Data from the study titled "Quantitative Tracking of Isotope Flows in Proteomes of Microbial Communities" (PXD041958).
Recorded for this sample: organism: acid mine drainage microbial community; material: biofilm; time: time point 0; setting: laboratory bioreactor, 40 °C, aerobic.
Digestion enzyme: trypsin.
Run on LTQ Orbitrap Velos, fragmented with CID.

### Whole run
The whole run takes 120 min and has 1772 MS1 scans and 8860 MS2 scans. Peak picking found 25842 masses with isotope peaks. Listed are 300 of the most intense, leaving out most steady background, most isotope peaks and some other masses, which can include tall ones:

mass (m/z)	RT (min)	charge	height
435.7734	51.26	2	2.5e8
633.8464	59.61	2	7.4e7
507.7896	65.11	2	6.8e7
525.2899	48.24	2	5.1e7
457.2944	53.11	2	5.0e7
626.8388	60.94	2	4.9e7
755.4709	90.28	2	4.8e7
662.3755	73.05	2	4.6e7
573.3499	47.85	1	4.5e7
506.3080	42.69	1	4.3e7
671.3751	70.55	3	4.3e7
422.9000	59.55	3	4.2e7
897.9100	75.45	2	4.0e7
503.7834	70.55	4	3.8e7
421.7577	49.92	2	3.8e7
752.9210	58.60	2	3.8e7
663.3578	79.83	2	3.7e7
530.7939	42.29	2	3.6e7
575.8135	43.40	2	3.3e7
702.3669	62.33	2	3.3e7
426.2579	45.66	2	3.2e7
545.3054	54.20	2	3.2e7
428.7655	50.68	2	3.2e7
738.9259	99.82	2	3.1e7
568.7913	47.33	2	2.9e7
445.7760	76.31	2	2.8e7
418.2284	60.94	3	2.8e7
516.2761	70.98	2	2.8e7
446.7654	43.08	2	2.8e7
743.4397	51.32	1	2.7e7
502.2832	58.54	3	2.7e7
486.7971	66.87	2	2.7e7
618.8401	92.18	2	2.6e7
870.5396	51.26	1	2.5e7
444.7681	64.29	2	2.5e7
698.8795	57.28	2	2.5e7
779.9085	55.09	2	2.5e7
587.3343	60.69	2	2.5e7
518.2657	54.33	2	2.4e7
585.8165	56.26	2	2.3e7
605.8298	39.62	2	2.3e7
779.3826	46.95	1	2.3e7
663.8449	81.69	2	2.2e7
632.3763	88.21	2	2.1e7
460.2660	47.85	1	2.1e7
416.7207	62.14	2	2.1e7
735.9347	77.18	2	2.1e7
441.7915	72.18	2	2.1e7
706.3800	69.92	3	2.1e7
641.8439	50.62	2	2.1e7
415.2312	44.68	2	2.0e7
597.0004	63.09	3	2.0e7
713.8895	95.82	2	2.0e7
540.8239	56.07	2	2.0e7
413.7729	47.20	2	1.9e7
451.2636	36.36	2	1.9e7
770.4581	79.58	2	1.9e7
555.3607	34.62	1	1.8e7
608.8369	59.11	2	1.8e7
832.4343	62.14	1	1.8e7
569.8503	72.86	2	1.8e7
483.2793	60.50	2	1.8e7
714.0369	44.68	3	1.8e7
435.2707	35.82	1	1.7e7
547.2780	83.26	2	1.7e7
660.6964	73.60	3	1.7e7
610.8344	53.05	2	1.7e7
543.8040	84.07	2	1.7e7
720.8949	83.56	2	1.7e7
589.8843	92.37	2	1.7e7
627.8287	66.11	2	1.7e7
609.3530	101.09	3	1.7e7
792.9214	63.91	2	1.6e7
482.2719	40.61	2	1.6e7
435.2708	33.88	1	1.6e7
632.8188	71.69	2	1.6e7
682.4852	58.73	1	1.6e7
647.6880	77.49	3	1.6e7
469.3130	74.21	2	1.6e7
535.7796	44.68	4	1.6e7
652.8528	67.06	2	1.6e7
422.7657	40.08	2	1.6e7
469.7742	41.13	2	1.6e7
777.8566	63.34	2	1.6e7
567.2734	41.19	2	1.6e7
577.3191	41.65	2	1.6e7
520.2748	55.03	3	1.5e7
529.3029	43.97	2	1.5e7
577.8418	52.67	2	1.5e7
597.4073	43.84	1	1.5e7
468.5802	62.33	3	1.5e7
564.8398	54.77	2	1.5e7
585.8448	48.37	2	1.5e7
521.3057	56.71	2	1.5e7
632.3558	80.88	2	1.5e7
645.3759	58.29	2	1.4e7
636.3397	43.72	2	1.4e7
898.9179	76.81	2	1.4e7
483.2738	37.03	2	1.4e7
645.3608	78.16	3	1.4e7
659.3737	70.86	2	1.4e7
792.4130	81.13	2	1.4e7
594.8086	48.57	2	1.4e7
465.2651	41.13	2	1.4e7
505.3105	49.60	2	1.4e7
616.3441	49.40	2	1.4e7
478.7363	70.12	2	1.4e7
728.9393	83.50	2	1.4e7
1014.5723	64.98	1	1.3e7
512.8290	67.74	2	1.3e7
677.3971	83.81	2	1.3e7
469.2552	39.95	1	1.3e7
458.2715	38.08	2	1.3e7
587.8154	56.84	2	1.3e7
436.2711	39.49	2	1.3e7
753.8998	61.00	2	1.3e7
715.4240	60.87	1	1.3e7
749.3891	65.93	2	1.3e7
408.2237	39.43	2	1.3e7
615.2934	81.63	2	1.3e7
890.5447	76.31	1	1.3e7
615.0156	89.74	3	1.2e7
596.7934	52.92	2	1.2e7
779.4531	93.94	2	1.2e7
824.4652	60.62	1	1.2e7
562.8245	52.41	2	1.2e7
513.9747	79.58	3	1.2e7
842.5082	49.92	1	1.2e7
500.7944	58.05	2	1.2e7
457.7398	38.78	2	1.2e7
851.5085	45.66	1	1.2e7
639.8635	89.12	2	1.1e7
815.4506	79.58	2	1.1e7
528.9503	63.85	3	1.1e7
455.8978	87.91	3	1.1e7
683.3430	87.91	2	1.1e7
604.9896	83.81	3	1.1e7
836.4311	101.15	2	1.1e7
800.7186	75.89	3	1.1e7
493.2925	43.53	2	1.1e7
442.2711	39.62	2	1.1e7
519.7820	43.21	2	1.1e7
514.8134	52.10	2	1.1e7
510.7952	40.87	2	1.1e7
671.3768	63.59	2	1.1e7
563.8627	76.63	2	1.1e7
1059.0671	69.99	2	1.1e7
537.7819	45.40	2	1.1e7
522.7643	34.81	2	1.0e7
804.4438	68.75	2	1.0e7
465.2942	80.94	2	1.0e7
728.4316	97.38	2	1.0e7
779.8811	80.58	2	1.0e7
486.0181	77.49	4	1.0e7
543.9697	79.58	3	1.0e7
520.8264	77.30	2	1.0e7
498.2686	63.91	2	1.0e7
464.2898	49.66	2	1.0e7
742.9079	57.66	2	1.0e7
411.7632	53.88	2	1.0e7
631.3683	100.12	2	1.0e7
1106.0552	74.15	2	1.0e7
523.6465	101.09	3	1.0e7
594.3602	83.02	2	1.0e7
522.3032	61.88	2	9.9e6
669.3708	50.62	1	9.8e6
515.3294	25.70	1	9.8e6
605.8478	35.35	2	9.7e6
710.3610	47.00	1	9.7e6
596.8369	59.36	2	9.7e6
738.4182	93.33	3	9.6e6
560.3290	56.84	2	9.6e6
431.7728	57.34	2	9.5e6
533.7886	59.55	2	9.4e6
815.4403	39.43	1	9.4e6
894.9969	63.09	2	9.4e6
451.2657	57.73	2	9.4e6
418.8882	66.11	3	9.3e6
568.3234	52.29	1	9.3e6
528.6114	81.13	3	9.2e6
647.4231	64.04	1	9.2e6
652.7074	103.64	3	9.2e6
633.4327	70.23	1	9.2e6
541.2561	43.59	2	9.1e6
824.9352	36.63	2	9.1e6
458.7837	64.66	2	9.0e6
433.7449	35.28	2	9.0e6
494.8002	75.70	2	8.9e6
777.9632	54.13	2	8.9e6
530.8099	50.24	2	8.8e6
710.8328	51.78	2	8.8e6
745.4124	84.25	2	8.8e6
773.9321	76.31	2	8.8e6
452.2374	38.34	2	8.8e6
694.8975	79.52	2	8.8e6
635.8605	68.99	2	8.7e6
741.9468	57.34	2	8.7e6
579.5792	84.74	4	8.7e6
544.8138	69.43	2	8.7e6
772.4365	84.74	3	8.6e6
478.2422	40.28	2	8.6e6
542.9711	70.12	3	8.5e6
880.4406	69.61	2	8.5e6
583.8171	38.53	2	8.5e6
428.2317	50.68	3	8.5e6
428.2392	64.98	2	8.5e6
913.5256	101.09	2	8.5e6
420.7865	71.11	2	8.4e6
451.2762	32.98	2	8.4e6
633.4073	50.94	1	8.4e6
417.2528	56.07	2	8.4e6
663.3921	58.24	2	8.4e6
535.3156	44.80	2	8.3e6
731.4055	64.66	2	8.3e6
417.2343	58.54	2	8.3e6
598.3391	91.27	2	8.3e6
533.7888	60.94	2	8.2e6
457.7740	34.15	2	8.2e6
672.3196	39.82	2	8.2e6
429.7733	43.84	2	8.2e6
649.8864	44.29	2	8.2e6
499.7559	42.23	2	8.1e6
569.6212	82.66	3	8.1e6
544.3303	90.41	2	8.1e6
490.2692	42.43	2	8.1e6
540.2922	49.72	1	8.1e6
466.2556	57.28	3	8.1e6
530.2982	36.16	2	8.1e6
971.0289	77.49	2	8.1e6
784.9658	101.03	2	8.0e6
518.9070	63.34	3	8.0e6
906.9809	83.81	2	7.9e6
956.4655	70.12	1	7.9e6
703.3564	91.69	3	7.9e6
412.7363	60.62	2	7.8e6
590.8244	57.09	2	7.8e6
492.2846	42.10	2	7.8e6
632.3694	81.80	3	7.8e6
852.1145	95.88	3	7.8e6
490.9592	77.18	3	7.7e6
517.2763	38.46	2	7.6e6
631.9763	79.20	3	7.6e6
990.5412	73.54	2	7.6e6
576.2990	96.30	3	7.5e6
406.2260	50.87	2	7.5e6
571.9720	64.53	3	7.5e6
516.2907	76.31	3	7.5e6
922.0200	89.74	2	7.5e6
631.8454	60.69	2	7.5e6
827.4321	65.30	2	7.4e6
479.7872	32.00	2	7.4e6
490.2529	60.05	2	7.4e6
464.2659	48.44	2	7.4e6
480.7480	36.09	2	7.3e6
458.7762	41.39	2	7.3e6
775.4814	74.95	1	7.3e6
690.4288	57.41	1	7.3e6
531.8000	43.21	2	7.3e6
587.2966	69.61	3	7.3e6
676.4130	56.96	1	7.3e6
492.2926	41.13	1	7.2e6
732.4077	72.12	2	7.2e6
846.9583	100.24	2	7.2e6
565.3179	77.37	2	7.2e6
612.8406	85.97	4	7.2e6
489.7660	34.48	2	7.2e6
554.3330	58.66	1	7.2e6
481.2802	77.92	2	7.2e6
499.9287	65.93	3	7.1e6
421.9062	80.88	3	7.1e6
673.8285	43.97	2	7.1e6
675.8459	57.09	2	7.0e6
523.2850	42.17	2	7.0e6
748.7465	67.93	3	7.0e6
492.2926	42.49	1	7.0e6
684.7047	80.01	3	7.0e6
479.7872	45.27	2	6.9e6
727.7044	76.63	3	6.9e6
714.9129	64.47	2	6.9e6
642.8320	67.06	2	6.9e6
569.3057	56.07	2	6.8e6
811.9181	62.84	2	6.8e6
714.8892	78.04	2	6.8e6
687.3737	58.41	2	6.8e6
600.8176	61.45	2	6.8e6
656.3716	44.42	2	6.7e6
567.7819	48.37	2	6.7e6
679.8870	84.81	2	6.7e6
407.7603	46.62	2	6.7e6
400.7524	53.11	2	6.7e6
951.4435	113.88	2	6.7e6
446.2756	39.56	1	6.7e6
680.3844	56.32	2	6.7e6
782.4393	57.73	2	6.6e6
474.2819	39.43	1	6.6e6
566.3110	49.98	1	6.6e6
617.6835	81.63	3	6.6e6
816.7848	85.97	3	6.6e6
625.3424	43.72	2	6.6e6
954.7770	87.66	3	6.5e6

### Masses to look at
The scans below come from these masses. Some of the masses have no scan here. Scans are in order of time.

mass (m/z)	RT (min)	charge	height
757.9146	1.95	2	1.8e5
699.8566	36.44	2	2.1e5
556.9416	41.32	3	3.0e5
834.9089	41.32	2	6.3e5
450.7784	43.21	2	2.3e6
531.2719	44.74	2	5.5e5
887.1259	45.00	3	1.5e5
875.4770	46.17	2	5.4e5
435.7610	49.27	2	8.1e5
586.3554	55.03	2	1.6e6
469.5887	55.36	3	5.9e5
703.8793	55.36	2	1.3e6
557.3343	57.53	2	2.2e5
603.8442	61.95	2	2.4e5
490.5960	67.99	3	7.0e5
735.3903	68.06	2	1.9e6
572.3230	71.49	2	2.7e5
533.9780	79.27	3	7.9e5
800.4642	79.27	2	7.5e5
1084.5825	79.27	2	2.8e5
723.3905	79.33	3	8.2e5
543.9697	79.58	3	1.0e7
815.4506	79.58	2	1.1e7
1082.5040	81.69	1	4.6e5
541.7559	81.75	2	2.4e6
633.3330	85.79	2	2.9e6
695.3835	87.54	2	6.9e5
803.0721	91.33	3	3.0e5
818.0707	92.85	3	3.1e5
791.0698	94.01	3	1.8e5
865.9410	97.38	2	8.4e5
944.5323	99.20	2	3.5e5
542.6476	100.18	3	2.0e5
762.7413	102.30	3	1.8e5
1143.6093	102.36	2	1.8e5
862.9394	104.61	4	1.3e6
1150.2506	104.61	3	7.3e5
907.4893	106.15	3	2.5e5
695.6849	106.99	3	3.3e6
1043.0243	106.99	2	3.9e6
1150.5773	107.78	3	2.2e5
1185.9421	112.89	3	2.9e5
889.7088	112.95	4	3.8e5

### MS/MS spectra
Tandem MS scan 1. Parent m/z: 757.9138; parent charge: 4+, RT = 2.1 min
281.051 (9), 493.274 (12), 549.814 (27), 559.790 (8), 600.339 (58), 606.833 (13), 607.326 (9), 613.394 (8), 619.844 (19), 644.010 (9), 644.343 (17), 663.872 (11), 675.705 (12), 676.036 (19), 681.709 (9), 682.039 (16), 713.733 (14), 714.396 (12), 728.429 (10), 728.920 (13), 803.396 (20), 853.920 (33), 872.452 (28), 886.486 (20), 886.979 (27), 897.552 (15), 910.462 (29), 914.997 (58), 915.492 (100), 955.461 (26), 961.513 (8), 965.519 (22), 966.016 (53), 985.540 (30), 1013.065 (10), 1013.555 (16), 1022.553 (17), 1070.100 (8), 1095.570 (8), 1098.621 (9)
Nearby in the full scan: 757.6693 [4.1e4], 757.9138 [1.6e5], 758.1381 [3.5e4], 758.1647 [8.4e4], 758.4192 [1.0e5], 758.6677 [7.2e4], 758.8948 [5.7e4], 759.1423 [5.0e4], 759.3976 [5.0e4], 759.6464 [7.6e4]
Peak annotations: none
Possible identities: none found

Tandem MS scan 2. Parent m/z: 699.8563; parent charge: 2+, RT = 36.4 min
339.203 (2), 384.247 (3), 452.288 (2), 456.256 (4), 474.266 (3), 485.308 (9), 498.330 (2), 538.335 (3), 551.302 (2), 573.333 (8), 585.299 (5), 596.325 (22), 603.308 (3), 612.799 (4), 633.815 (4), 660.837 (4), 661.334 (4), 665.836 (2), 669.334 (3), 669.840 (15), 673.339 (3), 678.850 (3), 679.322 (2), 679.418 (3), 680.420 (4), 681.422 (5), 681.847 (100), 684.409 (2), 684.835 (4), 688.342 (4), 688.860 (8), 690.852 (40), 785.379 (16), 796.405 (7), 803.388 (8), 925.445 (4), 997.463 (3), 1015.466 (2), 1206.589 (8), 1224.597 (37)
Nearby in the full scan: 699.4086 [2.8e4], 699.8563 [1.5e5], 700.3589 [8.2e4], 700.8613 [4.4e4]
Peak annotations:
y4: 474.266
y5: 603.308
y7: 803.388
y9: 1015.466
b3: 384.247
b5: 596.325
b7: 796.405
b8: 925.445
b11: 1224.597
b11^2+: 612.799
y4-18: 456.256
y5-18: 585.299
y7-18: 785.379
y9-18: 997.463
b11-18: 1206.589
parent-18^2+: 690.852
Possible identities:
1. ARRPDAQ[Deamidated]EAIDR (fair, 80%)

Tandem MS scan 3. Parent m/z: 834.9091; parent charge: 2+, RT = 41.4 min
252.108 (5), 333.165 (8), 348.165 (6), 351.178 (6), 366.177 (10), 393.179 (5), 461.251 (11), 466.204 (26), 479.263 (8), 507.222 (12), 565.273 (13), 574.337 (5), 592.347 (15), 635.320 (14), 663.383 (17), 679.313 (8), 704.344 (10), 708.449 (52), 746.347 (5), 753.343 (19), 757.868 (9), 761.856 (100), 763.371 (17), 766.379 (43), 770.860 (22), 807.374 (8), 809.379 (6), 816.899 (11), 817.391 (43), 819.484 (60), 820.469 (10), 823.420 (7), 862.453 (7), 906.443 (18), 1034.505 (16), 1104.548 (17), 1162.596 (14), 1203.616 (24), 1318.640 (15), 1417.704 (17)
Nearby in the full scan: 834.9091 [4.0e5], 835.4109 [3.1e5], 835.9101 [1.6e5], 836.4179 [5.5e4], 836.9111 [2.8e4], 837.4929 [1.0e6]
Peak annotations:
y3: 393.179
y4: 507.222
y5: 635.320
y6: 763.371
y7: 862.453
y9: 1104.548
y10: 1203.616
y11: 1318.640
y12: 1417.704
y13^2+: 766.379
b2: 252.108
b3: 351.178
b4: 466.204
b5: 565.273
b6: 679.313
b7: 807.374
b8: 906.443
b9: 1034.505
b10: 1162.596
b12^2+: 704.344
b13^2+: 761.856
y6-17: 746.347
y13-17^2+: 757.868
b3-18: 333.165
b13-17^2+: 753.343
Possible identities:
1. HNVDVNQVQKNMDK (firm, 99%)

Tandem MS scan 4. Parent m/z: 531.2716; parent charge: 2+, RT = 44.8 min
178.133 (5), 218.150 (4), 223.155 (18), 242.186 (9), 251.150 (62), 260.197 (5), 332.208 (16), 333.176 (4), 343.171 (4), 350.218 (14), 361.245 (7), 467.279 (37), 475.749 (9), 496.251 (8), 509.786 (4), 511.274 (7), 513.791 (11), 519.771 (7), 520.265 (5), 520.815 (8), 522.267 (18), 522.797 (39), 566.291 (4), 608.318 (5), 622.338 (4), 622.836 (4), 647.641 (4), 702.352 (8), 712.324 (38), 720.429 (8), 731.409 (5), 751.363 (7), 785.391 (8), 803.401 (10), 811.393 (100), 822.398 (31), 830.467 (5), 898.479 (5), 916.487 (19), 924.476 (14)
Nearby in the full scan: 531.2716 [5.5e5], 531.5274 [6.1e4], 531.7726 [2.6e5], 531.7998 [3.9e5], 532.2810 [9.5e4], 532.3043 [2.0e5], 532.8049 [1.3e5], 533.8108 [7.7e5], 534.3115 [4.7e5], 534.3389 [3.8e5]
Peak annotations:
y4: 496.251
y6: 712.324
y7: 811.393
y8: 924.476
b2: 251.150
b3: 350.218
b5: 566.291
b3-18: 332.208
a2: 223.155
parent-18^2+: 522.267
Possible identities:
1. HLVSESFSR (firm, 99%)

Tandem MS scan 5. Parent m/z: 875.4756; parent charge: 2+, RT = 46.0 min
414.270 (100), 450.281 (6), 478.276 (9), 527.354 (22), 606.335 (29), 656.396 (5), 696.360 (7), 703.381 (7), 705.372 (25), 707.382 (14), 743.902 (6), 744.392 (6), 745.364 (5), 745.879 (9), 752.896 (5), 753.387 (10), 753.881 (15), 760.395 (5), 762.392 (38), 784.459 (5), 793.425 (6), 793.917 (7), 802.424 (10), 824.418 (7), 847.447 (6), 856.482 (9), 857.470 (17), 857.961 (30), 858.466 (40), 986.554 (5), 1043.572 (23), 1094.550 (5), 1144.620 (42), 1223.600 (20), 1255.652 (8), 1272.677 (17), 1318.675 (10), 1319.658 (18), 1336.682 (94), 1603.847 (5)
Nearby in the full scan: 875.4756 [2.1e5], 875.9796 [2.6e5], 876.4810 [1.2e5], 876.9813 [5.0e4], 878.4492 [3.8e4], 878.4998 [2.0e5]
Peak annotations:
y4: 414.270
y5: 527.354
y6: 656.396
y7: 784.459
y9: 986.554
y10: 1043.572
y11: 1144.620
y12: 1272.677
y13^2+: 705.372
y14^2+: 762.392
b4: 478.276
b5: 606.335
b6: 707.382
b10: 1094.550
b11: 1223.600
b12: 1336.682
b14^2+: 752.896
b15: 1603.847
b15^2+: 802.424
y12-17: 1255.652
y13-18^2+: 696.360
y14-18^2+: 753.387
y14-17^2+: 753.881
b8-18: 847.447
b12-18: 1318.675
b12-17: 1319.658
b15-18^2+: 793.425
b15-17^2+: 793.917
a4: 450.281
Possible identities:
1. IINHQTGTTQEIPAVK (firm, 99%)

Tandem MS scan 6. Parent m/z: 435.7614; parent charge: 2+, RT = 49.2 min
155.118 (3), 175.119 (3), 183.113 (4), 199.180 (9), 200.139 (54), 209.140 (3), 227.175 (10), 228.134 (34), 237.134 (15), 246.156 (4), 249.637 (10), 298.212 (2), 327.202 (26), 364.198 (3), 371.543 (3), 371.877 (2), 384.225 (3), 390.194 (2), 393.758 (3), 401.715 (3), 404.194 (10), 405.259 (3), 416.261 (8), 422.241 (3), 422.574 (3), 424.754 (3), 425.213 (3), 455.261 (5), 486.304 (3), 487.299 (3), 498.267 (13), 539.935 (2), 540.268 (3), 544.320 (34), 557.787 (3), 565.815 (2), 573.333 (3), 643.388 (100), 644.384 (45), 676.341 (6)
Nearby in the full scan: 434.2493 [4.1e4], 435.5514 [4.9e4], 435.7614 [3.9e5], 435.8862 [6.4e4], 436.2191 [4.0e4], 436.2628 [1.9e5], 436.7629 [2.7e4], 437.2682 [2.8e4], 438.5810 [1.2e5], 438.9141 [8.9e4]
Peak annotations:
y1: 175.119
y2: 246.156
y4: 416.261
y5: 487.299
y6: 544.320
y7: 643.388
b2: 228.134
b3: 327.202
b4: 384.225
b5: 455.261
a2: 200.139
Possible identities:
1. NIVGAGLAR (firm, 99%)

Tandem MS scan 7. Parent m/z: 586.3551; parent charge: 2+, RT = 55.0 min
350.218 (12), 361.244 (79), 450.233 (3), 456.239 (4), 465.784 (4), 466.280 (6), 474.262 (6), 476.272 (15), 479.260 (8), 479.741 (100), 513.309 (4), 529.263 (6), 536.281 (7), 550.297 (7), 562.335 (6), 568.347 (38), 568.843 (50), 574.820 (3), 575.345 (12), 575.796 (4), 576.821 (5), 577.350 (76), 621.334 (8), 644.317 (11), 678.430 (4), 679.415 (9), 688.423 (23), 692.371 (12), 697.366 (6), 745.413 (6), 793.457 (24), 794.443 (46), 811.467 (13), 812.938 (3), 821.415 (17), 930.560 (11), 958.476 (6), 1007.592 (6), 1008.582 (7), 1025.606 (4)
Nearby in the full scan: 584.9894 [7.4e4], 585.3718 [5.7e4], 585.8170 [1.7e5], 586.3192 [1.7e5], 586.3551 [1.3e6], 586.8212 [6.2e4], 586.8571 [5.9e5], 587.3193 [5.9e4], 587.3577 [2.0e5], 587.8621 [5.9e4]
Peak annotations:
y3: 361.244
y4: 476.272
y5: 575.345
y6: 688.423
y8: 930.560
y8^2+: 465.784
b7: 811.467
b9: 1025.606
b9^2+: 513.309
b4-18: 466.280
b6-18: 678.430
b6-17: 679.415
b7-18: 793.457
b7-17: 794.443
b9-18: 1007.592
b9-17: 1008.582
parent-18^2+: 577.350
Possible identities:
1. QLNKLVDTIK (good, 95%)

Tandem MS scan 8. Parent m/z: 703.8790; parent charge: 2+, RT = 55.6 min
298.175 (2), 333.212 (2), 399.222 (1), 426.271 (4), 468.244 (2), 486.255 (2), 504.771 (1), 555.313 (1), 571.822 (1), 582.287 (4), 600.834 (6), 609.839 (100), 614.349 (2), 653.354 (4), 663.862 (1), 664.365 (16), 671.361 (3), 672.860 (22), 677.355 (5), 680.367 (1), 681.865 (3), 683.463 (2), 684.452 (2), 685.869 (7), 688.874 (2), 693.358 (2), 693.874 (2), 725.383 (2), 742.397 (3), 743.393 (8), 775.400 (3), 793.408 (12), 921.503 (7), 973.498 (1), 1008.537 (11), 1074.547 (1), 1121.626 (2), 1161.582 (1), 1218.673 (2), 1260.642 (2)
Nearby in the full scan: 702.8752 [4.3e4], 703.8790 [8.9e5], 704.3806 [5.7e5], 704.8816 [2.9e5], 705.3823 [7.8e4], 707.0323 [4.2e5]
Peak annotations:
y3: 333.212
y6: 664.365
y7: 793.408
y8: 921.503
y9: 1008.537
y9^2+: 504.771
y10: 1121.626
y11: 1218.673
y11^2+: 609.839
y12^2+: 653.354
b4: 399.222
b5: 486.255
b6: 614.349
b7: 743.393
b10: 1074.547
b11: 1161.582
b12: 1260.642
y7-18: 775.400
y11-18^2+: 600.834
b5-18: 468.244
b7-18: 725.383
int(SPL): 298.175
int(PLSK): 426.271
int(PLSKE): 555.313
Possible identities:
1. TSPLSKEPSFSVK (firm, 99%)

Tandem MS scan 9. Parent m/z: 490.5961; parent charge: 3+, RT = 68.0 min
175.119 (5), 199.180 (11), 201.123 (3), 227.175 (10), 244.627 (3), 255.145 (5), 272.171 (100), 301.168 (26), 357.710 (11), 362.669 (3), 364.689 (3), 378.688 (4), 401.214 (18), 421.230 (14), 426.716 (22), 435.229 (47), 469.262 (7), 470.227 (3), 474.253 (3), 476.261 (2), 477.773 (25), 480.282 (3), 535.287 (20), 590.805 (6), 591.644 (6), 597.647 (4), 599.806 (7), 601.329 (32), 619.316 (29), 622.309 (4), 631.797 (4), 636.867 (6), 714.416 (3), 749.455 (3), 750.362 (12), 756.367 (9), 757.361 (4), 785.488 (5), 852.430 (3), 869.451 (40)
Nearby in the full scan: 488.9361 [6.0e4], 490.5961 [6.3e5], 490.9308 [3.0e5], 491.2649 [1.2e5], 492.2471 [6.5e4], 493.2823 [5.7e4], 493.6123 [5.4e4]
Peak annotations:
y1: 175.119
y2: 272.171
y3: 401.214
y4^2+: 244.627
y5: 601.329
y5^2+: 301.168
y6: 714.416
y6^2+: 357.710
b6: 756.367
b6^2+: 378.688
b7: 869.451
b7^2+: 435.229
b9^2+: 535.287
b10^2+: 599.806
y2-17: 255.145
b7-17: 852.430
b7-17^2+: 426.716
b10-18^2+: 590.805
int(LI-28): 199.180
int(IS): 201.123
int(LI): 227.175
Possible identities:
1. NIHDIYLISEPR (firm, 99%)

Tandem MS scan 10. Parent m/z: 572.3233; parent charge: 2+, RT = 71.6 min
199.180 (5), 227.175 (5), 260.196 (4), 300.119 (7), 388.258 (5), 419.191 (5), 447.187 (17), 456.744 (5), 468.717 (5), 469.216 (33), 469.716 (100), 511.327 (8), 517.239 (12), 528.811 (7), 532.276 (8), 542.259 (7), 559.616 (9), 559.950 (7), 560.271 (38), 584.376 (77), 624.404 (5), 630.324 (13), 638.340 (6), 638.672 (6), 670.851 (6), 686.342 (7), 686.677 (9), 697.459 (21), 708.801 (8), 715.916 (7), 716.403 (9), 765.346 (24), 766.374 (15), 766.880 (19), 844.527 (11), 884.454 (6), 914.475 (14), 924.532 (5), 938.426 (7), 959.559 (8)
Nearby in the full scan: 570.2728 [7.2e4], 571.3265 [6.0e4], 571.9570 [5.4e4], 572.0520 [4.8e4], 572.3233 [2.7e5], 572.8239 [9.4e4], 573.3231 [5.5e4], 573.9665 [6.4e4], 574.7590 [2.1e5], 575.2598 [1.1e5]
Peak annotations:
y3: 388.258
y5: 584.376
y6: 697.459
y7: 844.527
y8: 959.559
y9^2+: 528.811
b3: 300.119
b4: 447.187
b5: 560.271
b5-18: 542.259
a4: 419.191
a5: 532.276
Possible identities:
1. SPDFIPVIQK (firm, 98%)

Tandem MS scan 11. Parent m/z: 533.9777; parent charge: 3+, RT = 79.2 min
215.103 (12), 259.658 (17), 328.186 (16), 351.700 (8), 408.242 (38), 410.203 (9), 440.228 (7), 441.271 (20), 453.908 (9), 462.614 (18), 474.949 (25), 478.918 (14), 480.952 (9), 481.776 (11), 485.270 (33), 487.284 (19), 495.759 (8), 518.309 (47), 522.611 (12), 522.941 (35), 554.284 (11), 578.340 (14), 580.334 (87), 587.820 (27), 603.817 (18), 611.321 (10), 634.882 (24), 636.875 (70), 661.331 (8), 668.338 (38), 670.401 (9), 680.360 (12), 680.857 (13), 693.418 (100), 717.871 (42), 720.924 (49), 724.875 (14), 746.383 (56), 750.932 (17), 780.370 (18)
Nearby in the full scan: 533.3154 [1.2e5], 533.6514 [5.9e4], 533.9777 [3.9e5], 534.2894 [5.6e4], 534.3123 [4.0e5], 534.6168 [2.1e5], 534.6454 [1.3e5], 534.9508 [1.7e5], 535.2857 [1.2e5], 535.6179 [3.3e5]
Peak annotations:
y4: 518.309
y4^2+: 259.658
y8^2+: 487.284
y10^2+: 580.334
y11^2+: 636.875
y12^2+: 693.418
y12^3+: 462.614
y13^2+: 750.932
b2: 215.103
b3: 328.186
b4: 441.271
b9^2+: 485.270
Possible identities:
1. VDIIVSGERIPFVR (firm, 99%)

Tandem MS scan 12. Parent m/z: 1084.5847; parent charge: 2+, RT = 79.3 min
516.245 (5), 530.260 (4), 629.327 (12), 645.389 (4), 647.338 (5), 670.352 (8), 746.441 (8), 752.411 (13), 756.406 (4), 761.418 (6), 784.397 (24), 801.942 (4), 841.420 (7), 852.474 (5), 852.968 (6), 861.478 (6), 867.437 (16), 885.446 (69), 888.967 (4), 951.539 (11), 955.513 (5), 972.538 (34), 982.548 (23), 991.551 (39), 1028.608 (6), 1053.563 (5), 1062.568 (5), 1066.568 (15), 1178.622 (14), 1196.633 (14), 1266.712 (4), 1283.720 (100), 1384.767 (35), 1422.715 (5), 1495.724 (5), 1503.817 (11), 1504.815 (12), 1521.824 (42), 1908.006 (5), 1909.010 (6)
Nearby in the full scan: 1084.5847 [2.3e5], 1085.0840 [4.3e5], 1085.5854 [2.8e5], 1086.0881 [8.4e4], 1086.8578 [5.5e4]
Peak annotations:
y6: 645.389
y7: 746.441
y9: 972.538
y12: 1283.720
y13: 1384.767
y14: 1521.824
y14^2+: 761.418
y16^2+: 861.478
y18^2+: 991.551
b6: 647.338
b7: 784.397
b8: 885.446
b11: 1196.633
b13: 1422.715
b16^2+: 841.420
b18: 1908.006
y9-17: 955.513
y14-18: 1503.817
y14-17: 1504.815
y14-18^2+: 752.411
y15-18^2+: 801.942
y16-18^2+: 852.474
y16-17^2+: 852.968
y18-18^2+: 982.548
b5-18: 530.260
b6-18: 629.327
b8-18: 867.437
b11-18: 1178.622
b17-18^2+: 888.967
a7: 756.406
b18 isotope: 1909.010
Possible identities:
1. ADFITVHTPLTPETTGLINK (firm, 99%)

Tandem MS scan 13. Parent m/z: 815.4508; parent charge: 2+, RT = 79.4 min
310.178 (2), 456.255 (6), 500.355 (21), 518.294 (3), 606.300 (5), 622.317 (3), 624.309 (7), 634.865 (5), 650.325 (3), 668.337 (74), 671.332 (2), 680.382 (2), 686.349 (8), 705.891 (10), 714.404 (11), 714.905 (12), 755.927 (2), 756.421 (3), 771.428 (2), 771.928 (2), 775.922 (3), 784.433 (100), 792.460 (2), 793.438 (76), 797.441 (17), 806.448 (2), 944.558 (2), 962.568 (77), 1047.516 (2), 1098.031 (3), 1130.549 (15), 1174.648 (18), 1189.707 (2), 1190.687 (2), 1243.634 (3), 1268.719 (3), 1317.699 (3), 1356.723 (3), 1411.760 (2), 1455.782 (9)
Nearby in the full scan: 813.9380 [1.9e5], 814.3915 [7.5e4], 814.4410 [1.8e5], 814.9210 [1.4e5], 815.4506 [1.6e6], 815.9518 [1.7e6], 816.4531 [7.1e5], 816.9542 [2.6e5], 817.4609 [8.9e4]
Peak annotations:
y4: 500.355
y6: 792.460
y8: 962.568
y10: 1174.648
y12^2+: 714.404
b4: 456.255
b6: 668.337
b10: 1130.549
b11: 1243.634
b11^2+: 622.317
b12: 1356.723
b13: 1455.782
y8-18: 944.558
y12-17^2+: 705.891
y13-18^2+: 755.927
y13-17^2+: 756.421
b6-18: 650.325
parent-18^2+: 806.448
y12^2+ isotope: 714.905
Possible identities:
1. TTPRPDGLYEILVR (firm, 99%)

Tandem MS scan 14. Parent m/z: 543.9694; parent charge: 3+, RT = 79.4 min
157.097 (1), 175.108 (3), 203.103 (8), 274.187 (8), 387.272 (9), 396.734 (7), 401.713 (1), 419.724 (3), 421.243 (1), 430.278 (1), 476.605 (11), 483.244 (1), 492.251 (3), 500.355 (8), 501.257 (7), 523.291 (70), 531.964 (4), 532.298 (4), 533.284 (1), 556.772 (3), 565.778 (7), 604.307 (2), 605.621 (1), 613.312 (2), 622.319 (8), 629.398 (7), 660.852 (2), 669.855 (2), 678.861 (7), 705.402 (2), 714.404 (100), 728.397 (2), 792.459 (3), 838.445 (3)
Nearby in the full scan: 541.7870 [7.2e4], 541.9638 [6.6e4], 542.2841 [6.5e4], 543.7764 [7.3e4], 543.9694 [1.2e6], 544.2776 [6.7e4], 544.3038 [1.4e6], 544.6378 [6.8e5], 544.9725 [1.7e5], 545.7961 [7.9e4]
Same neutral mass as scan 13, in a different charge state and at about the same time. The peaks in common include scan 13's b11^2+, y4, y6 and y12^2+.
Peak annotations:
y2: 274.187
y3: 387.272
y4: 500.355
y5: 629.398
y6: 792.459
y6^2+: 396.734
y12^2+: 714.404
y12^3+: 476.605
b2: 203.103
b8: 838.445
b8^2+: 419.724
b9^2+: 501.257
b10^2+: 565.778
b11^2+: 622.319
b12^2+: 678.861
b13^2+: 728.397
y12-18^2+: 705.402
b9-18^2+: 492.251
b10-18^2+: 556.772
b11-18^2+: 613.312
b12-18^2+: 669.855
a2: 175.108
Possible identities:
1. TTPRPDGLYEILVR (firm, 99%)

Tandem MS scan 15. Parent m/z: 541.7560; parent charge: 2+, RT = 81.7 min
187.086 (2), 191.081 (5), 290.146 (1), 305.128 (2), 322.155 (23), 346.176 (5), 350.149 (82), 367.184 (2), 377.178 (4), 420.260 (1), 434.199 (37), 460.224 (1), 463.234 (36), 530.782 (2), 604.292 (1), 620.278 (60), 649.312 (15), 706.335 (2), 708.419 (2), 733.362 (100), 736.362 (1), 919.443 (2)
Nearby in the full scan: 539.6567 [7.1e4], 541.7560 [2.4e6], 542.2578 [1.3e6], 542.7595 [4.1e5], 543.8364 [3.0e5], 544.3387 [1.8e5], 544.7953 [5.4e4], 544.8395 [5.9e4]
Peak annotations:
y2: 290.146
y3: 377.178
y4: 434.199
y5: 620.278
y6: 733.362
y6^2+: 367.184
y7: 919.443
y7^2+: 460.224
b2: 350.149
b3: 463.234
b4: 649.312
b5: 706.335
a2: 322.155
Possible identities:
1. YWLWGSDR (firm, 99%)

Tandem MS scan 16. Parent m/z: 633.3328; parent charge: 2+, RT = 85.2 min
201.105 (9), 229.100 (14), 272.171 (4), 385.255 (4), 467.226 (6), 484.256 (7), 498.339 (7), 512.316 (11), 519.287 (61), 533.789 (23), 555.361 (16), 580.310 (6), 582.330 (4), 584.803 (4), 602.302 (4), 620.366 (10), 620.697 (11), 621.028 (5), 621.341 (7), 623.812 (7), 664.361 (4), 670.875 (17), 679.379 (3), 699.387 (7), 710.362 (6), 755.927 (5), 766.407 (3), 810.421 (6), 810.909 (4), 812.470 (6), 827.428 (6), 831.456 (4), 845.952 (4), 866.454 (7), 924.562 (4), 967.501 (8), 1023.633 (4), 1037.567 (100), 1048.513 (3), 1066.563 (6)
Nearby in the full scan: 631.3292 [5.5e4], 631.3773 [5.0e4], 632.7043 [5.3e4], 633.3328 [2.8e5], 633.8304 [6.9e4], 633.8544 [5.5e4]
Peak annotations:
y6: 664.361
y7: 827.428
y9: 1037.567
y9^2+: 519.287
y10^2+: 584.803
b2: 229.100
b5: 602.302
b9: 1048.513
a2: 201.105
Possible identities:
1. PMPLYAFVQ[Deamidated]AK (good, 95%)

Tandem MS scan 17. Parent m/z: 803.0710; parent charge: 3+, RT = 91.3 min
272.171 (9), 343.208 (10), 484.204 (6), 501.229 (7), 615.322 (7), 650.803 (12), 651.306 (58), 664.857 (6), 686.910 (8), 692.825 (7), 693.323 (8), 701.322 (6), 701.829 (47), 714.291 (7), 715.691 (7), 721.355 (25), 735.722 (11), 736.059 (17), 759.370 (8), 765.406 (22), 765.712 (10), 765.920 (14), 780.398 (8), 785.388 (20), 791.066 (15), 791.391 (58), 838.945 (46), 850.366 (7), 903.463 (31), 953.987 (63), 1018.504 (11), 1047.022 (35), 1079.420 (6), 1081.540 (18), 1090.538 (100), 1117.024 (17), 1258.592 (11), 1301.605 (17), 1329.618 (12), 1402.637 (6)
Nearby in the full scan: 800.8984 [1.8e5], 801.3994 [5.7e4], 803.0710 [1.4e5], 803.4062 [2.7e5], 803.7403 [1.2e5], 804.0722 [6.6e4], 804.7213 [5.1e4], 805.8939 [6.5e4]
Peak annotations:
y14^2+: 765.406
y15^2+: 838.945
y16^2+: 903.463
y17^2+: 953.987
y18^2+: 1018.504
y19^2+: 1047.022
y20^2+: 1090.538
b5: 501.229
y20-18^2+: 1081.540
b5-17: 484.204
b7-17: 714.291
Possible identities:
1. LNSGETEFPISLGYANMLSHVK (good, 90%)

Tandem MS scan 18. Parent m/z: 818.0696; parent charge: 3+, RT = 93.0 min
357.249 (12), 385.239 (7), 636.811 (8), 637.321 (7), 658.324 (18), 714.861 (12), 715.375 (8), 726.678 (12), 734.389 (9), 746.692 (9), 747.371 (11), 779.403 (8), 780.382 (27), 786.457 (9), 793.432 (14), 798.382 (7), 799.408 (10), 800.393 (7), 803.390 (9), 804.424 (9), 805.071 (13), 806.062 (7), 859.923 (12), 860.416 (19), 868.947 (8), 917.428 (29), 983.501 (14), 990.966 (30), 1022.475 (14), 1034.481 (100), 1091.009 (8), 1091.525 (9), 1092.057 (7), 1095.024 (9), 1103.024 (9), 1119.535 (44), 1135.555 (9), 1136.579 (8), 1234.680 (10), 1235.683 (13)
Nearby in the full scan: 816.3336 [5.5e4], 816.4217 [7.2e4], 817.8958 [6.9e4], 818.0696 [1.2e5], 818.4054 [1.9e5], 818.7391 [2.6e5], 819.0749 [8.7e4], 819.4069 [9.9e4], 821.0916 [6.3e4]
Peak annotations:
y7: 793.432
y16^2+: 859.923
y17^2+: 917.428
y18^2+: 990.966
y19^2+: 1034.481
y20^2+: 1091.009
y21^2+: 1119.535
y21^3+: 746.692
b4: 385.239
b21-18^2+: 1095.024
a4: 357.249
Possible identities:
1. ITGISFDGGYAEFMVAPEHALAR (good, 90%)

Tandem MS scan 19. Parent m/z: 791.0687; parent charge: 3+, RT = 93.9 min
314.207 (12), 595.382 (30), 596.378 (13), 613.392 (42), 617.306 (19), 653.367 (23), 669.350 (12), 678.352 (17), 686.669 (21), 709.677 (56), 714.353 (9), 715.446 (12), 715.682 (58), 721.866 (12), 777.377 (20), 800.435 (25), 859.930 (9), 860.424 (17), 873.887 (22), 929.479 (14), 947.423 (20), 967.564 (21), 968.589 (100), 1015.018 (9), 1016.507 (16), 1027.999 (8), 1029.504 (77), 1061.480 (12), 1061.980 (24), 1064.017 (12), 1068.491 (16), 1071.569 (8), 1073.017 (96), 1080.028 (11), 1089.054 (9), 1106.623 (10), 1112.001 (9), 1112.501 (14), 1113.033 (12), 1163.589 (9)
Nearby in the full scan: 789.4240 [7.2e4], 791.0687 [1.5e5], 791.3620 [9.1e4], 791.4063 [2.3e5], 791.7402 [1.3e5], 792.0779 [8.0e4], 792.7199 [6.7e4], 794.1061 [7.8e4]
Peak annotations:
y5: 653.367
y6: 800.435
y7: 929.479
y8: 1016.507
y9: 1163.589
y18^2+: 1029.504
y18^3+: 686.669
y19^2+: 1073.017
y19^3+: 715.682
b3: 314.207
b13^2+: 678.352
b14^2+: 721.866
b16^2+: 859.930
y19-18^2+: 1064.017
b13-18^2+: 669.350
b15-18^2+: 777.377
b16^2+ isotope: 860.424
Possible identities:
1. LLSPGDRPDLGSFSEFPYFVK (good, 90%)

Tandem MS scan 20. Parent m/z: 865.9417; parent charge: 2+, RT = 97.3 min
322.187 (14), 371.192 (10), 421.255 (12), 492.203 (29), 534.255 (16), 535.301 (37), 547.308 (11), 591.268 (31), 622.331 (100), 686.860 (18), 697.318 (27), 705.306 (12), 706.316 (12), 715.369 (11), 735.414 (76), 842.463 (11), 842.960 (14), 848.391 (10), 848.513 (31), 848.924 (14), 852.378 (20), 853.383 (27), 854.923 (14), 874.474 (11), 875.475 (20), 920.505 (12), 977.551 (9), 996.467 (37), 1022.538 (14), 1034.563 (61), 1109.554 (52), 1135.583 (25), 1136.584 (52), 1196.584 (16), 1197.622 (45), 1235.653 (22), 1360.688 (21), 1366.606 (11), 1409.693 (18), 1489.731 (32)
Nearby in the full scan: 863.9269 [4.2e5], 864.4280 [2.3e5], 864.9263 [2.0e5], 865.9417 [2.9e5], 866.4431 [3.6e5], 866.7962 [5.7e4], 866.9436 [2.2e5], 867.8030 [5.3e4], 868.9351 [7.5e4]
Peak annotations:
y2: 322.187
y3: 421.255
y4: 535.301
y5: 622.331
y6: 735.414
y9: 1034.563
y10: 1197.622
y11: 1360.688
y12: 1489.731
b3: 371.192
b4: 534.255
b5: 697.318
b8: 996.467
b9: 1109.554
b10: 1196.584
b12: 1409.693
Possible identities:
1. LQEYYGEILSNVFR (firm, 99%)

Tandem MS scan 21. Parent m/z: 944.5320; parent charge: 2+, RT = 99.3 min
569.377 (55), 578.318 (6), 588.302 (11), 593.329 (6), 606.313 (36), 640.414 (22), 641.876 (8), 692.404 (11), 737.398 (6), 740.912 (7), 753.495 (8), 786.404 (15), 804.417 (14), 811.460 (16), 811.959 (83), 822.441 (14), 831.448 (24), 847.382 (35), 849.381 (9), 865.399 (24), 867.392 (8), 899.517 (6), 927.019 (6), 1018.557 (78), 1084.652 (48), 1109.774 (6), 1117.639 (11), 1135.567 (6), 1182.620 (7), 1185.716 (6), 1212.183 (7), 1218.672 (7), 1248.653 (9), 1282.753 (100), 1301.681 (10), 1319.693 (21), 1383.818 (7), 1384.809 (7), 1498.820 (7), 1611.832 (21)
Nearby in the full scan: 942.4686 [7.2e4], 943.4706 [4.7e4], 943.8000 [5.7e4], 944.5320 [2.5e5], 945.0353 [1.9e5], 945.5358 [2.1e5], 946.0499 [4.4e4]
Peak annotations:
y5: 569.377
y6: 640.414
y7: 753.495
y10: 1084.652
y12: 1282.753
y12^2+: 641.876
y13^2+: 692.404
y14: 1498.820
y15^2+: 831.448
b5: 606.313
b7: 804.417
b10: 1135.567
b11: 1248.653
b12: 1319.693
y14-18^2+: 740.912
y15-18^2+: 822.441
b5-18: 588.302
b7-18: 786.404
b12-18: 1301.681
a5: 578.318
Possible identities:
1. LLYN[Deamidated]TPTPSFLAPALLR (firm, 98%)

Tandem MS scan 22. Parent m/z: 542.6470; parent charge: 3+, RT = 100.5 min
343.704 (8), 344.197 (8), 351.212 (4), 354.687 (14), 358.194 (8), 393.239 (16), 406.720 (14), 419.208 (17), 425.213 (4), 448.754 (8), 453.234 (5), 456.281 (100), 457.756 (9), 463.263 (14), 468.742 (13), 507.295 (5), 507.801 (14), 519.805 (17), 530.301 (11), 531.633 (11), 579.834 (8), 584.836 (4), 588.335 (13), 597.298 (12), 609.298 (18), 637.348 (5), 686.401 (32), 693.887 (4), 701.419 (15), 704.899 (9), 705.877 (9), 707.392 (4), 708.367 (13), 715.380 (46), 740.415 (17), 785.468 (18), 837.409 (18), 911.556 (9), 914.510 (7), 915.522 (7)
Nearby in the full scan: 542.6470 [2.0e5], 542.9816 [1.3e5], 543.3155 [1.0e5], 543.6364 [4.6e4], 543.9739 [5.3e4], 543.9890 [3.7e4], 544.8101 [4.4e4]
Peak annotations:
y5: 588.335
y6: 701.419
y6^2+: 351.212
y8: 911.556
y8^2+: 456.281
b6: 715.380
b6^2+: 358.194
b7^2+: 406.720
b8^2+: 463.263
b9^2+: 519.805
b12^2+: 704.899
b13^2+: 740.415
Possible identities:
1. NMKDLLPILEQIAK (good, 85%)

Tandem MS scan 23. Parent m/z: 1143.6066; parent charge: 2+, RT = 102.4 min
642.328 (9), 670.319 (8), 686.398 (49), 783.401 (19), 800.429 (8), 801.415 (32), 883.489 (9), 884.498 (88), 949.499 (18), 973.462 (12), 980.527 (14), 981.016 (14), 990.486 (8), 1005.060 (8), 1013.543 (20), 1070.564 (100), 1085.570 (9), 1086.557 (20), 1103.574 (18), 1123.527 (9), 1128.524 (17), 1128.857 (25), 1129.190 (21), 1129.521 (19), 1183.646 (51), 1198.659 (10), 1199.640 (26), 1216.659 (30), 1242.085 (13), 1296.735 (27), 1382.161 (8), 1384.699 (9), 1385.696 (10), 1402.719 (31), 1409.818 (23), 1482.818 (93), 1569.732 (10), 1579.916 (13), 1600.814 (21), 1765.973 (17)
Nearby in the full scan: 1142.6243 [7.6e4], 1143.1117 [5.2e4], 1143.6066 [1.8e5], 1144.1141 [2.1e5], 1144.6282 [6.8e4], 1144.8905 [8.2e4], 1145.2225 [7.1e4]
Peak annotations:
y6: 686.398
y8: 884.498
y9: 1013.543
y10: 1070.564
y11: 1183.646
y12: 1296.735
y13: 1409.818
y15: 1579.916
y20^2+: 1005.060
b10: 990.486
b11: 1103.574
b12: 1216.659
b14: 1402.719
b16: 1600.814
b10-17: 973.462
b11-18: 1085.570
b11-17: 1086.557
b12-18: 1198.659
b12-17: 1199.640
b14-18: 1384.699
b14-17: 1385.696
Possible identities:
1. NYGIGSDGILLLGQ[Deamidated]PTPPFGLR (good, 90%)

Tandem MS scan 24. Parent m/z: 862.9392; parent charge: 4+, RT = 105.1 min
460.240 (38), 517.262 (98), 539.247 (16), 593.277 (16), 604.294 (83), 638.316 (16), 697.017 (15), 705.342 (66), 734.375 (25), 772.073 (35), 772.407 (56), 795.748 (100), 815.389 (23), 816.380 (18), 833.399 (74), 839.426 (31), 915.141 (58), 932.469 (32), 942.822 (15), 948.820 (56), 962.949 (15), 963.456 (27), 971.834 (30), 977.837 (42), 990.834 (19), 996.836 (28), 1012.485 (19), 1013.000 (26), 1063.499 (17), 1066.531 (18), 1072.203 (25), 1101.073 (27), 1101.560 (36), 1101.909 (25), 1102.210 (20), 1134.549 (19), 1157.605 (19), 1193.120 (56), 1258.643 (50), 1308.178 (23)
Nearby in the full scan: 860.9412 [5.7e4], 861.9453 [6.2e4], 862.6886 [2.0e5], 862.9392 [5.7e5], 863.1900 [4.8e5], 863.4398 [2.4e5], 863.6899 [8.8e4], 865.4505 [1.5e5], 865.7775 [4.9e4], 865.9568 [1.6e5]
Peak annotations:
y4: 460.240
y5: 517.262
y6: 604.294
y7: 705.342
y8: 833.399
y9: 932.469
y10: 1063.499
y11: 1134.549
b19^3+: 734.375
b20^2+: 1157.605
b20^3+: 772.073
b21^2+: 1193.120
b21^3+: 795.748
b22^2+: 1258.643
b22^3+: 839.426
b23^2+: 1308.178
b24^3+: 915.141
b25^3+: 948.820
b26^3+: 977.837
b27^3+: 996.836
b29^3+: 1072.203
y8-18: 815.389
y8-17: 816.380
b20^3+ isotope: 772.407
Possible identities:
1. ALEETKPFKDDFVSTEHLLLAMVQTSGPESK picked at isotope +1 (good, 90%)

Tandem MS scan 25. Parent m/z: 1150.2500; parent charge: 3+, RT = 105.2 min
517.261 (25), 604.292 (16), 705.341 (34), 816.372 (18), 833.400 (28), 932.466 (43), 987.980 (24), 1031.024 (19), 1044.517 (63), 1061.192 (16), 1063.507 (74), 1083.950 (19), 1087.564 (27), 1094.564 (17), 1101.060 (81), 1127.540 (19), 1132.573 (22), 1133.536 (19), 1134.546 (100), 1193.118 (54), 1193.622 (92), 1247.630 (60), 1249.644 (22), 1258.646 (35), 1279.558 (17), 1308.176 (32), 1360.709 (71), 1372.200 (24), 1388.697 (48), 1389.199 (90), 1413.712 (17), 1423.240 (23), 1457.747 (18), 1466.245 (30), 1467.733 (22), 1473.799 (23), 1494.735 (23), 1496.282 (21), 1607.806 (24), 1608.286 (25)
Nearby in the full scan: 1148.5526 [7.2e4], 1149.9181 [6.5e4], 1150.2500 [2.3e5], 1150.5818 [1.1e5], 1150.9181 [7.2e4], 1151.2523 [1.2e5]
Peak annotations:
y5: 517.261
y6: 604.292
y7: 705.341
y8: 833.400
y9: 932.466
y10: 1063.507
y11: 1134.546
y12: 1247.630
y13: 1360.709
y14: 1473.799
y20^2+: 1087.564
y25^2+: 1388.697
b14: 1607.806
b17^2+: 987.980
b18^2+: 1044.517
b19^2+: 1101.060
b21^2+: 1193.118
b22^2+: 1258.646
b23^2+: 1308.176
b24^2+: 1372.200
b26^2+: 1466.245
y8-17: 816.372
b22-18^2+: 1249.644
b25-18^2+: 1413.712
b21^2+ isotope: 1193.622
y25^2+ isotope: 1389.199
Possible identities:
1. ALEETKPFKDDFVSTEHLLLAMVQTSGPESK picked at isotope +1 (good, 90%)

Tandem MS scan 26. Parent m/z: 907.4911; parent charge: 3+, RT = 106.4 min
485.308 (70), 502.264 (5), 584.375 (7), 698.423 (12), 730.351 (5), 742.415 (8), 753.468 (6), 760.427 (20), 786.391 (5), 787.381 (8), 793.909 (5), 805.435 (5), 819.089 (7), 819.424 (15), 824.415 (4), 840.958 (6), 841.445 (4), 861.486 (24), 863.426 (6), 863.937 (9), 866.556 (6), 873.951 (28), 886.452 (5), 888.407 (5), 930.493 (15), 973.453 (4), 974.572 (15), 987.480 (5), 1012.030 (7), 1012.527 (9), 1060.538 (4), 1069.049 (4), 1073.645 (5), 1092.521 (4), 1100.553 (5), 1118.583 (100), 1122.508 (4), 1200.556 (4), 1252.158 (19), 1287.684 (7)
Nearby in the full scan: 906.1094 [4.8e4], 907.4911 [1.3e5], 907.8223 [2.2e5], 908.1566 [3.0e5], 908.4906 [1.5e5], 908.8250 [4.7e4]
Peak annotations:
y5: 485.308
y6: 584.375
y7: 698.423
y8: 861.486
y9: 974.572
y10: 1073.645
b7: 760.427
y16-18^2+: 873.951
b7-18: 742.415
Possible identities:
1. YPSLVSIPVAFEDTQVIYNVPGIAK (good, 90%)

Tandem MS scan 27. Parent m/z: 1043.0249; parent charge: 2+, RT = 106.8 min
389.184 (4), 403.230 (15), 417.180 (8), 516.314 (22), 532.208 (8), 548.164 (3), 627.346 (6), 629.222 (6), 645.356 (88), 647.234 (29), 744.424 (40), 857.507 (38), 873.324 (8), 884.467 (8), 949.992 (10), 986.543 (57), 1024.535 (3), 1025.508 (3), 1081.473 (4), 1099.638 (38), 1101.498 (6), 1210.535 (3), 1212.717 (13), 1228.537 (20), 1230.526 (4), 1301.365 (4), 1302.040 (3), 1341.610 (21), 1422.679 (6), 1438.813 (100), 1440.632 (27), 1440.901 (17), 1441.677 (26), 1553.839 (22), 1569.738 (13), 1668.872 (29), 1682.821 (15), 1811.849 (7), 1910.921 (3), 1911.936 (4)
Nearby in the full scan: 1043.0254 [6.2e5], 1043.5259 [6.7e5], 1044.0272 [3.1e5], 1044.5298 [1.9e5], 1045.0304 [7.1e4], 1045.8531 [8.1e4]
Peak annotations:
y3: 403.230
y4: 516.314
y5: 645.356
y6: 744.424
y7: 857.507
y8: 986.543
y9: 1099.638
y10: 1212.717
y12: 1438.813
y13: 1553.839
y14: 1668.872
y15^2+: 884.467
y16^2+: 949.992
b4: 417.180
b5: 532.208
b6: 647.234
b8: 873.324
b11: 1228.537
b12: 1341.610
b14: 1569.738
b15: 1682.821
b16: 1811.849
b17: 1910.921
y5-18: 627.346
b6-18: 629.222
b10-18: 1081.473
b11-18: 1210.535
b13-18: 1422.679
a4: 389.184
b17 isotope: 1911.936
Possible identities:
1. ADMVDDPELLELVELEVR (firm, 99%)

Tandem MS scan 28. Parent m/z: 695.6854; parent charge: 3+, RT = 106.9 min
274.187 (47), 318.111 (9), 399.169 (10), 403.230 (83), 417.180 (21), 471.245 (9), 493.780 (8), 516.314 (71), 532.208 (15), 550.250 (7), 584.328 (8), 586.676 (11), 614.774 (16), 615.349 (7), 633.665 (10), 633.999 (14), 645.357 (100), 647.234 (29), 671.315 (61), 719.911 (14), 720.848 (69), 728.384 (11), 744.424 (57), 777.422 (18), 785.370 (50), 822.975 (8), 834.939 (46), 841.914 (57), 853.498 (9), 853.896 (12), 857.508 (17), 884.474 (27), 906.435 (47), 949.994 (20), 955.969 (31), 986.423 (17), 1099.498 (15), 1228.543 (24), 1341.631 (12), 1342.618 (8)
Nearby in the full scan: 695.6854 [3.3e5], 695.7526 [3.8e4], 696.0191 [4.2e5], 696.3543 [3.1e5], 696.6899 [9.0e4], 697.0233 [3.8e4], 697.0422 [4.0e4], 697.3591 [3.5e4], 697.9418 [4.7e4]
The same neutral mass as scan 27, in a different charge state and at about the same time. Recurring here: scan 27's b12, y3, y4, y5, y6, y7, y15^2+ and y16^2+.
Peak annotations:
y2: 274.187
y3: 403.230
y4: 516.314
y5: 645.357
y6: 744.424
y7: 857.508
y8^2+: 493.780
y12^2+: 719.911
y13^2+: 777.422
y14^2+: 834.939
y15^2+: 884.474
y16^2+: 949.994
y16^3+: 633.665
b3: 318.111
b4: 417.180
b5: 532.208
b6: 647.234
b10: 1099.498
b11: 1228.543
b12: 1341.631
b4-18: 399.169
int(ELVE): 471.245
y16^3+ isotope: 633.999
Possible identities:
1. ADMVDDPELLELVELEVR (firm, 99%)

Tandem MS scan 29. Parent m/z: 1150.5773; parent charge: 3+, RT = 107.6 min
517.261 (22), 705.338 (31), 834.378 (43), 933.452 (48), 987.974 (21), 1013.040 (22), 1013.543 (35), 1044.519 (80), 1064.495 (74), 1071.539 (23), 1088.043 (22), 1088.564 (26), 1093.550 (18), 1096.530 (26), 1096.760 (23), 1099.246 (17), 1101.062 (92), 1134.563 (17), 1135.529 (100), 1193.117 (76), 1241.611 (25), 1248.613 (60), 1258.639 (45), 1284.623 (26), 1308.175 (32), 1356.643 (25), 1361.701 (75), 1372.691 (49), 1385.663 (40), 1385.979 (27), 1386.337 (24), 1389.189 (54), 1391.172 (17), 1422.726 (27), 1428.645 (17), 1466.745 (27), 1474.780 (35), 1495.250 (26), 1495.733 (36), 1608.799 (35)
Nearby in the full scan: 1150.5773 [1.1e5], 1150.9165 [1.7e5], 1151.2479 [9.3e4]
Peak annotations:
y5: 517.261
y7: 705.338
y8: 834.378
y9: 933.452
y10: 1064.495
y11: 1135.529
y12: 1248.613
y13: 1361.701
y14: 1474.780
y20^2+: 1088.043
y25^2+: 1389.189
b17^2+: 987.974
b18^2+: 1044.519
b19^2+: 1101.062
b21^2+: 1193.117
b22^2+: 1258.639
b23^2+: 1308.175
b24^2+: 1372.691
b26^2+: 1466.745
b27^2+: 1495.250
Possible identities:
1. ALEETKPFKDDFVSTEHLLLAMVQ[Deamidated]TSGPESK picked at isotope +1 (good, 90%)

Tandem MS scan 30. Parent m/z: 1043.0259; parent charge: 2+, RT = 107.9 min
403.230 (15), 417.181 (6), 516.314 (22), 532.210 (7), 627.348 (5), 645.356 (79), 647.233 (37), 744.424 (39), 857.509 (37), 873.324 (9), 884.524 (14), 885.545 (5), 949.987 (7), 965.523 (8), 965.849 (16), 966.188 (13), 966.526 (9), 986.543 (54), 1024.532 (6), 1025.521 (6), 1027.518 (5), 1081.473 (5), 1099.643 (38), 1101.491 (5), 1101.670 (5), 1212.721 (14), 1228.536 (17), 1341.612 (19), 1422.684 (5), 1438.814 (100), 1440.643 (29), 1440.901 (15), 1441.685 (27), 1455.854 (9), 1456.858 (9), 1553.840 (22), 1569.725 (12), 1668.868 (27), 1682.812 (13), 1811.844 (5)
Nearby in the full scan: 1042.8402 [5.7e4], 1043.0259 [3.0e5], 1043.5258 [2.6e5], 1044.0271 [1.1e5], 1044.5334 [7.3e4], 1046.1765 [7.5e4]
Same precursor as scan 27. The peaks in common include that scan's y7, y8, y9, y10, y12, y13, y14 and y16^2+.
Peak annotations:
y3: 403.230
y4: 516.314
y5: 645.356
y6: 744.424
y7: 857.509
y8: 986.543
y9: 1099.643
y10: 1212.721
y12: 1438.814
y13: 1553.840
y14: 1668.868
y16^2+: 949.987
b4: 417.181
b5: 532.210
b6: 647.233
b8: 873.324
b11: 1228.536
b12: 1341.612
b14: 1569.725
b15: 1682.812
b16: 1811.844
y5-18: 627.348
b10-18: 1081.473
b13-18: 1422.684
Possible identities:
1. ADMVDDPELLELVELEVR (firm, 99%)

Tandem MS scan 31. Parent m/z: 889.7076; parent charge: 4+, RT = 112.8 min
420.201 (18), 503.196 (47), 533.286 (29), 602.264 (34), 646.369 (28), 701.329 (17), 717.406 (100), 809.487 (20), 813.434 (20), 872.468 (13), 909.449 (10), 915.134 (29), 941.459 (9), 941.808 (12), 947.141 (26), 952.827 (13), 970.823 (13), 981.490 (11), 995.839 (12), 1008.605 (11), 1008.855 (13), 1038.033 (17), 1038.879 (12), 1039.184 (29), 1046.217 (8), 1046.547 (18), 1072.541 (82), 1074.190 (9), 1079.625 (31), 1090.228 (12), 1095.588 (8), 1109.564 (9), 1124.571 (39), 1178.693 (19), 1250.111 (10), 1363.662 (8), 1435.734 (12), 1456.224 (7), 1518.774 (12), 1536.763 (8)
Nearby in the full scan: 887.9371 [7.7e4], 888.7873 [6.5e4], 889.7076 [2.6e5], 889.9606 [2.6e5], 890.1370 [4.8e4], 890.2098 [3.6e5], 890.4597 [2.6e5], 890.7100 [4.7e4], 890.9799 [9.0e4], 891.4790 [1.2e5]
Peak annotations:
y4: 420.201
y5: 533.286
y6: 646.369
y7: 717.406
y24^3+: 915.134
y25^3+: 952.827
y26^3+: 995.839
y28^3+: 1072.541
y30^3+: 1124.571
b8: 813.434
b24^2+: 1363.662
b24^3+: 909.449
b25^3+: 947.141
b26^3+: 970.823
b28^3+: 1046.217
b28^3+ isotope: 1046.547
Possible identities:
1. ALGVTQ[Deamidated]Q[Deamidated]LPTDDRYTYGKDFLLNNIAILMGGR (fair, 75%)

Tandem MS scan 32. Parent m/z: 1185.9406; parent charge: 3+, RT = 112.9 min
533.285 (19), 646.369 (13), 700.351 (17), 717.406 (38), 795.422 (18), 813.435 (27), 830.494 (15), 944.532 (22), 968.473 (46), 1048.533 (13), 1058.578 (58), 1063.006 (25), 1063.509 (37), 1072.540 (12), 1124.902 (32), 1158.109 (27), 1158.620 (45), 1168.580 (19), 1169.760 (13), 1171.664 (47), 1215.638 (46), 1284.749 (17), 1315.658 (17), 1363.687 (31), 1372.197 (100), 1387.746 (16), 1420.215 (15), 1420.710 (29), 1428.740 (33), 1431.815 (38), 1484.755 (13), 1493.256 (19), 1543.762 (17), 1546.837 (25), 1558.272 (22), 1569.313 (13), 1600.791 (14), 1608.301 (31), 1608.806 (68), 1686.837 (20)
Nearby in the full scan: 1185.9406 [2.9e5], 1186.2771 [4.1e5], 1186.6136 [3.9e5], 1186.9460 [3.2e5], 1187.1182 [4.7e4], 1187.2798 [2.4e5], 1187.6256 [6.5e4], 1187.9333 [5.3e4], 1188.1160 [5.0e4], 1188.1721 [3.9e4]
Peak annotations:
y5: 533.285
y6: 646.369
y7: 717.406
y8: 830.494
y9: 944.532
y10: 1058.578
y11: 1171.664
y12: 1284.749
y13: 1431.815
y14: 1546.837
y20^2+: 1158.109
y21^2+: 1215.638
y24^2+: 1372.197
y25^2+: 1428.740
y26^2+: 1493.256
y28^2+: 1608.301
b7: 700.351
b8: 813.435
b19^2+: 1063.006
b24^2+: 1363.687
b25^2+: 1420.215
y26-17^2+: 1484.755
b8-18: 795.422
b19^2+ isotope: 1063.509
y20^2+ isotope: 1158.620
b25^2+ isotope: 1420.710
y28^2+ isotope: 1608.806
Possible identities:
1. ALGVTQ[Deamidated]Q[Deamidated]LPTDDRYTYGKDFLLNNIAILMGGR (good, 95%)

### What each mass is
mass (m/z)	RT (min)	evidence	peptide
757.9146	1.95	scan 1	unlabelled
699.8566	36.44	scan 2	ARRPDAQ[Deamidated]EAIDR (uncertain)
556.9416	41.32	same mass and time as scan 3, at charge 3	HNVDVNQVQKNMDK
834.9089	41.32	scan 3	HNVDVNQVQKNMDK
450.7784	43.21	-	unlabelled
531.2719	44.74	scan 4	HLVSESFSR
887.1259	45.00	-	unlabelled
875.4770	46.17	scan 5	IINHQTGTTQEIPAVK
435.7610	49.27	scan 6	NIVGAGLAR
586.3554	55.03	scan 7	QLNKLVDTIK
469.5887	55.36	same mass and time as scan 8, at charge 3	TSPLSKEPSFSVK
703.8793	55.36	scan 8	TSPLSKEPSFSVK
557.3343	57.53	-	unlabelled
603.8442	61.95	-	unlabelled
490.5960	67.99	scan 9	NIHDIYLISEPR
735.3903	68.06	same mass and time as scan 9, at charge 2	NIHDIYLISEPR
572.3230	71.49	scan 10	SPDFIPVIQK
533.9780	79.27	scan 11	VDIIVSGERIPFVR
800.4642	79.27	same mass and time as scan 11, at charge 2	VDIIVSGERIPFVR
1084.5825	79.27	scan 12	ADFITVHTPLTPETTGLINK
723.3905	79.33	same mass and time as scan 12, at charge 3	ADFITVHTPLTPETTGLINK
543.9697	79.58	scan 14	TTPRPDGLYEILVR
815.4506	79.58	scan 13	TTPRPDGLYEILVR
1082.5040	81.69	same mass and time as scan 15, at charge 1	YWLWGSDR
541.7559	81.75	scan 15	YWLWGSDR
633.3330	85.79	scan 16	PMPLYAFVQ[Deamidated]AK
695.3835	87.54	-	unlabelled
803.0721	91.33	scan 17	LNSGETEFPISLGYANMLSHVK
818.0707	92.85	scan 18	ITGISFDGGYAEFMVAPEHALAR
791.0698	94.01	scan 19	LLSPGDRPDLGSFSEFPYFVK
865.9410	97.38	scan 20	LQEYYGEILSNVFR
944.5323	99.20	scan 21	LLYN[Deamidated]TPTPSFLAPALLR
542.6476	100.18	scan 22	NMKDLLPILEQIAK
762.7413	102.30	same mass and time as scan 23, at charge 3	NYGIGSDGILLLGQ[Deamidated]PTPPFGLR
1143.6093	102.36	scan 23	NYGIGSDGILLLGQ[Deamidated]PTPPFGLR
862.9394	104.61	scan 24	ALEETKPFKDDFVSTEHLLLAMVQTSGPESK picked at isotope +1
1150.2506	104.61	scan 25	ALEETKPFKDDFVSTEHLLLAMVQTSGPESK picked at isotope +1
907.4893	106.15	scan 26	YPSLVSIPVAFEDTQVIYNVPGIAK
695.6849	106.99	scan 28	ADMVDDPELLELVELEVR
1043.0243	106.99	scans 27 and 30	ADMVDDPELLELVELEVR
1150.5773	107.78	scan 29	ALEETKPFKDDFVSTEHLLLAMVQ[Deamidated]TSGPESK picked at isotope +1
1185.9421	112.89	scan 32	ALGVTQ[Deamidated]Q[Deamidated]LPTDDRYTYGKDFLLNNIAILMGGR
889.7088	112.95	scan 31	ALGVTQ[Deamidated]Q[Deamidated]LPTDDRYTYGKDFLLNNIAILMGGR (uncertain)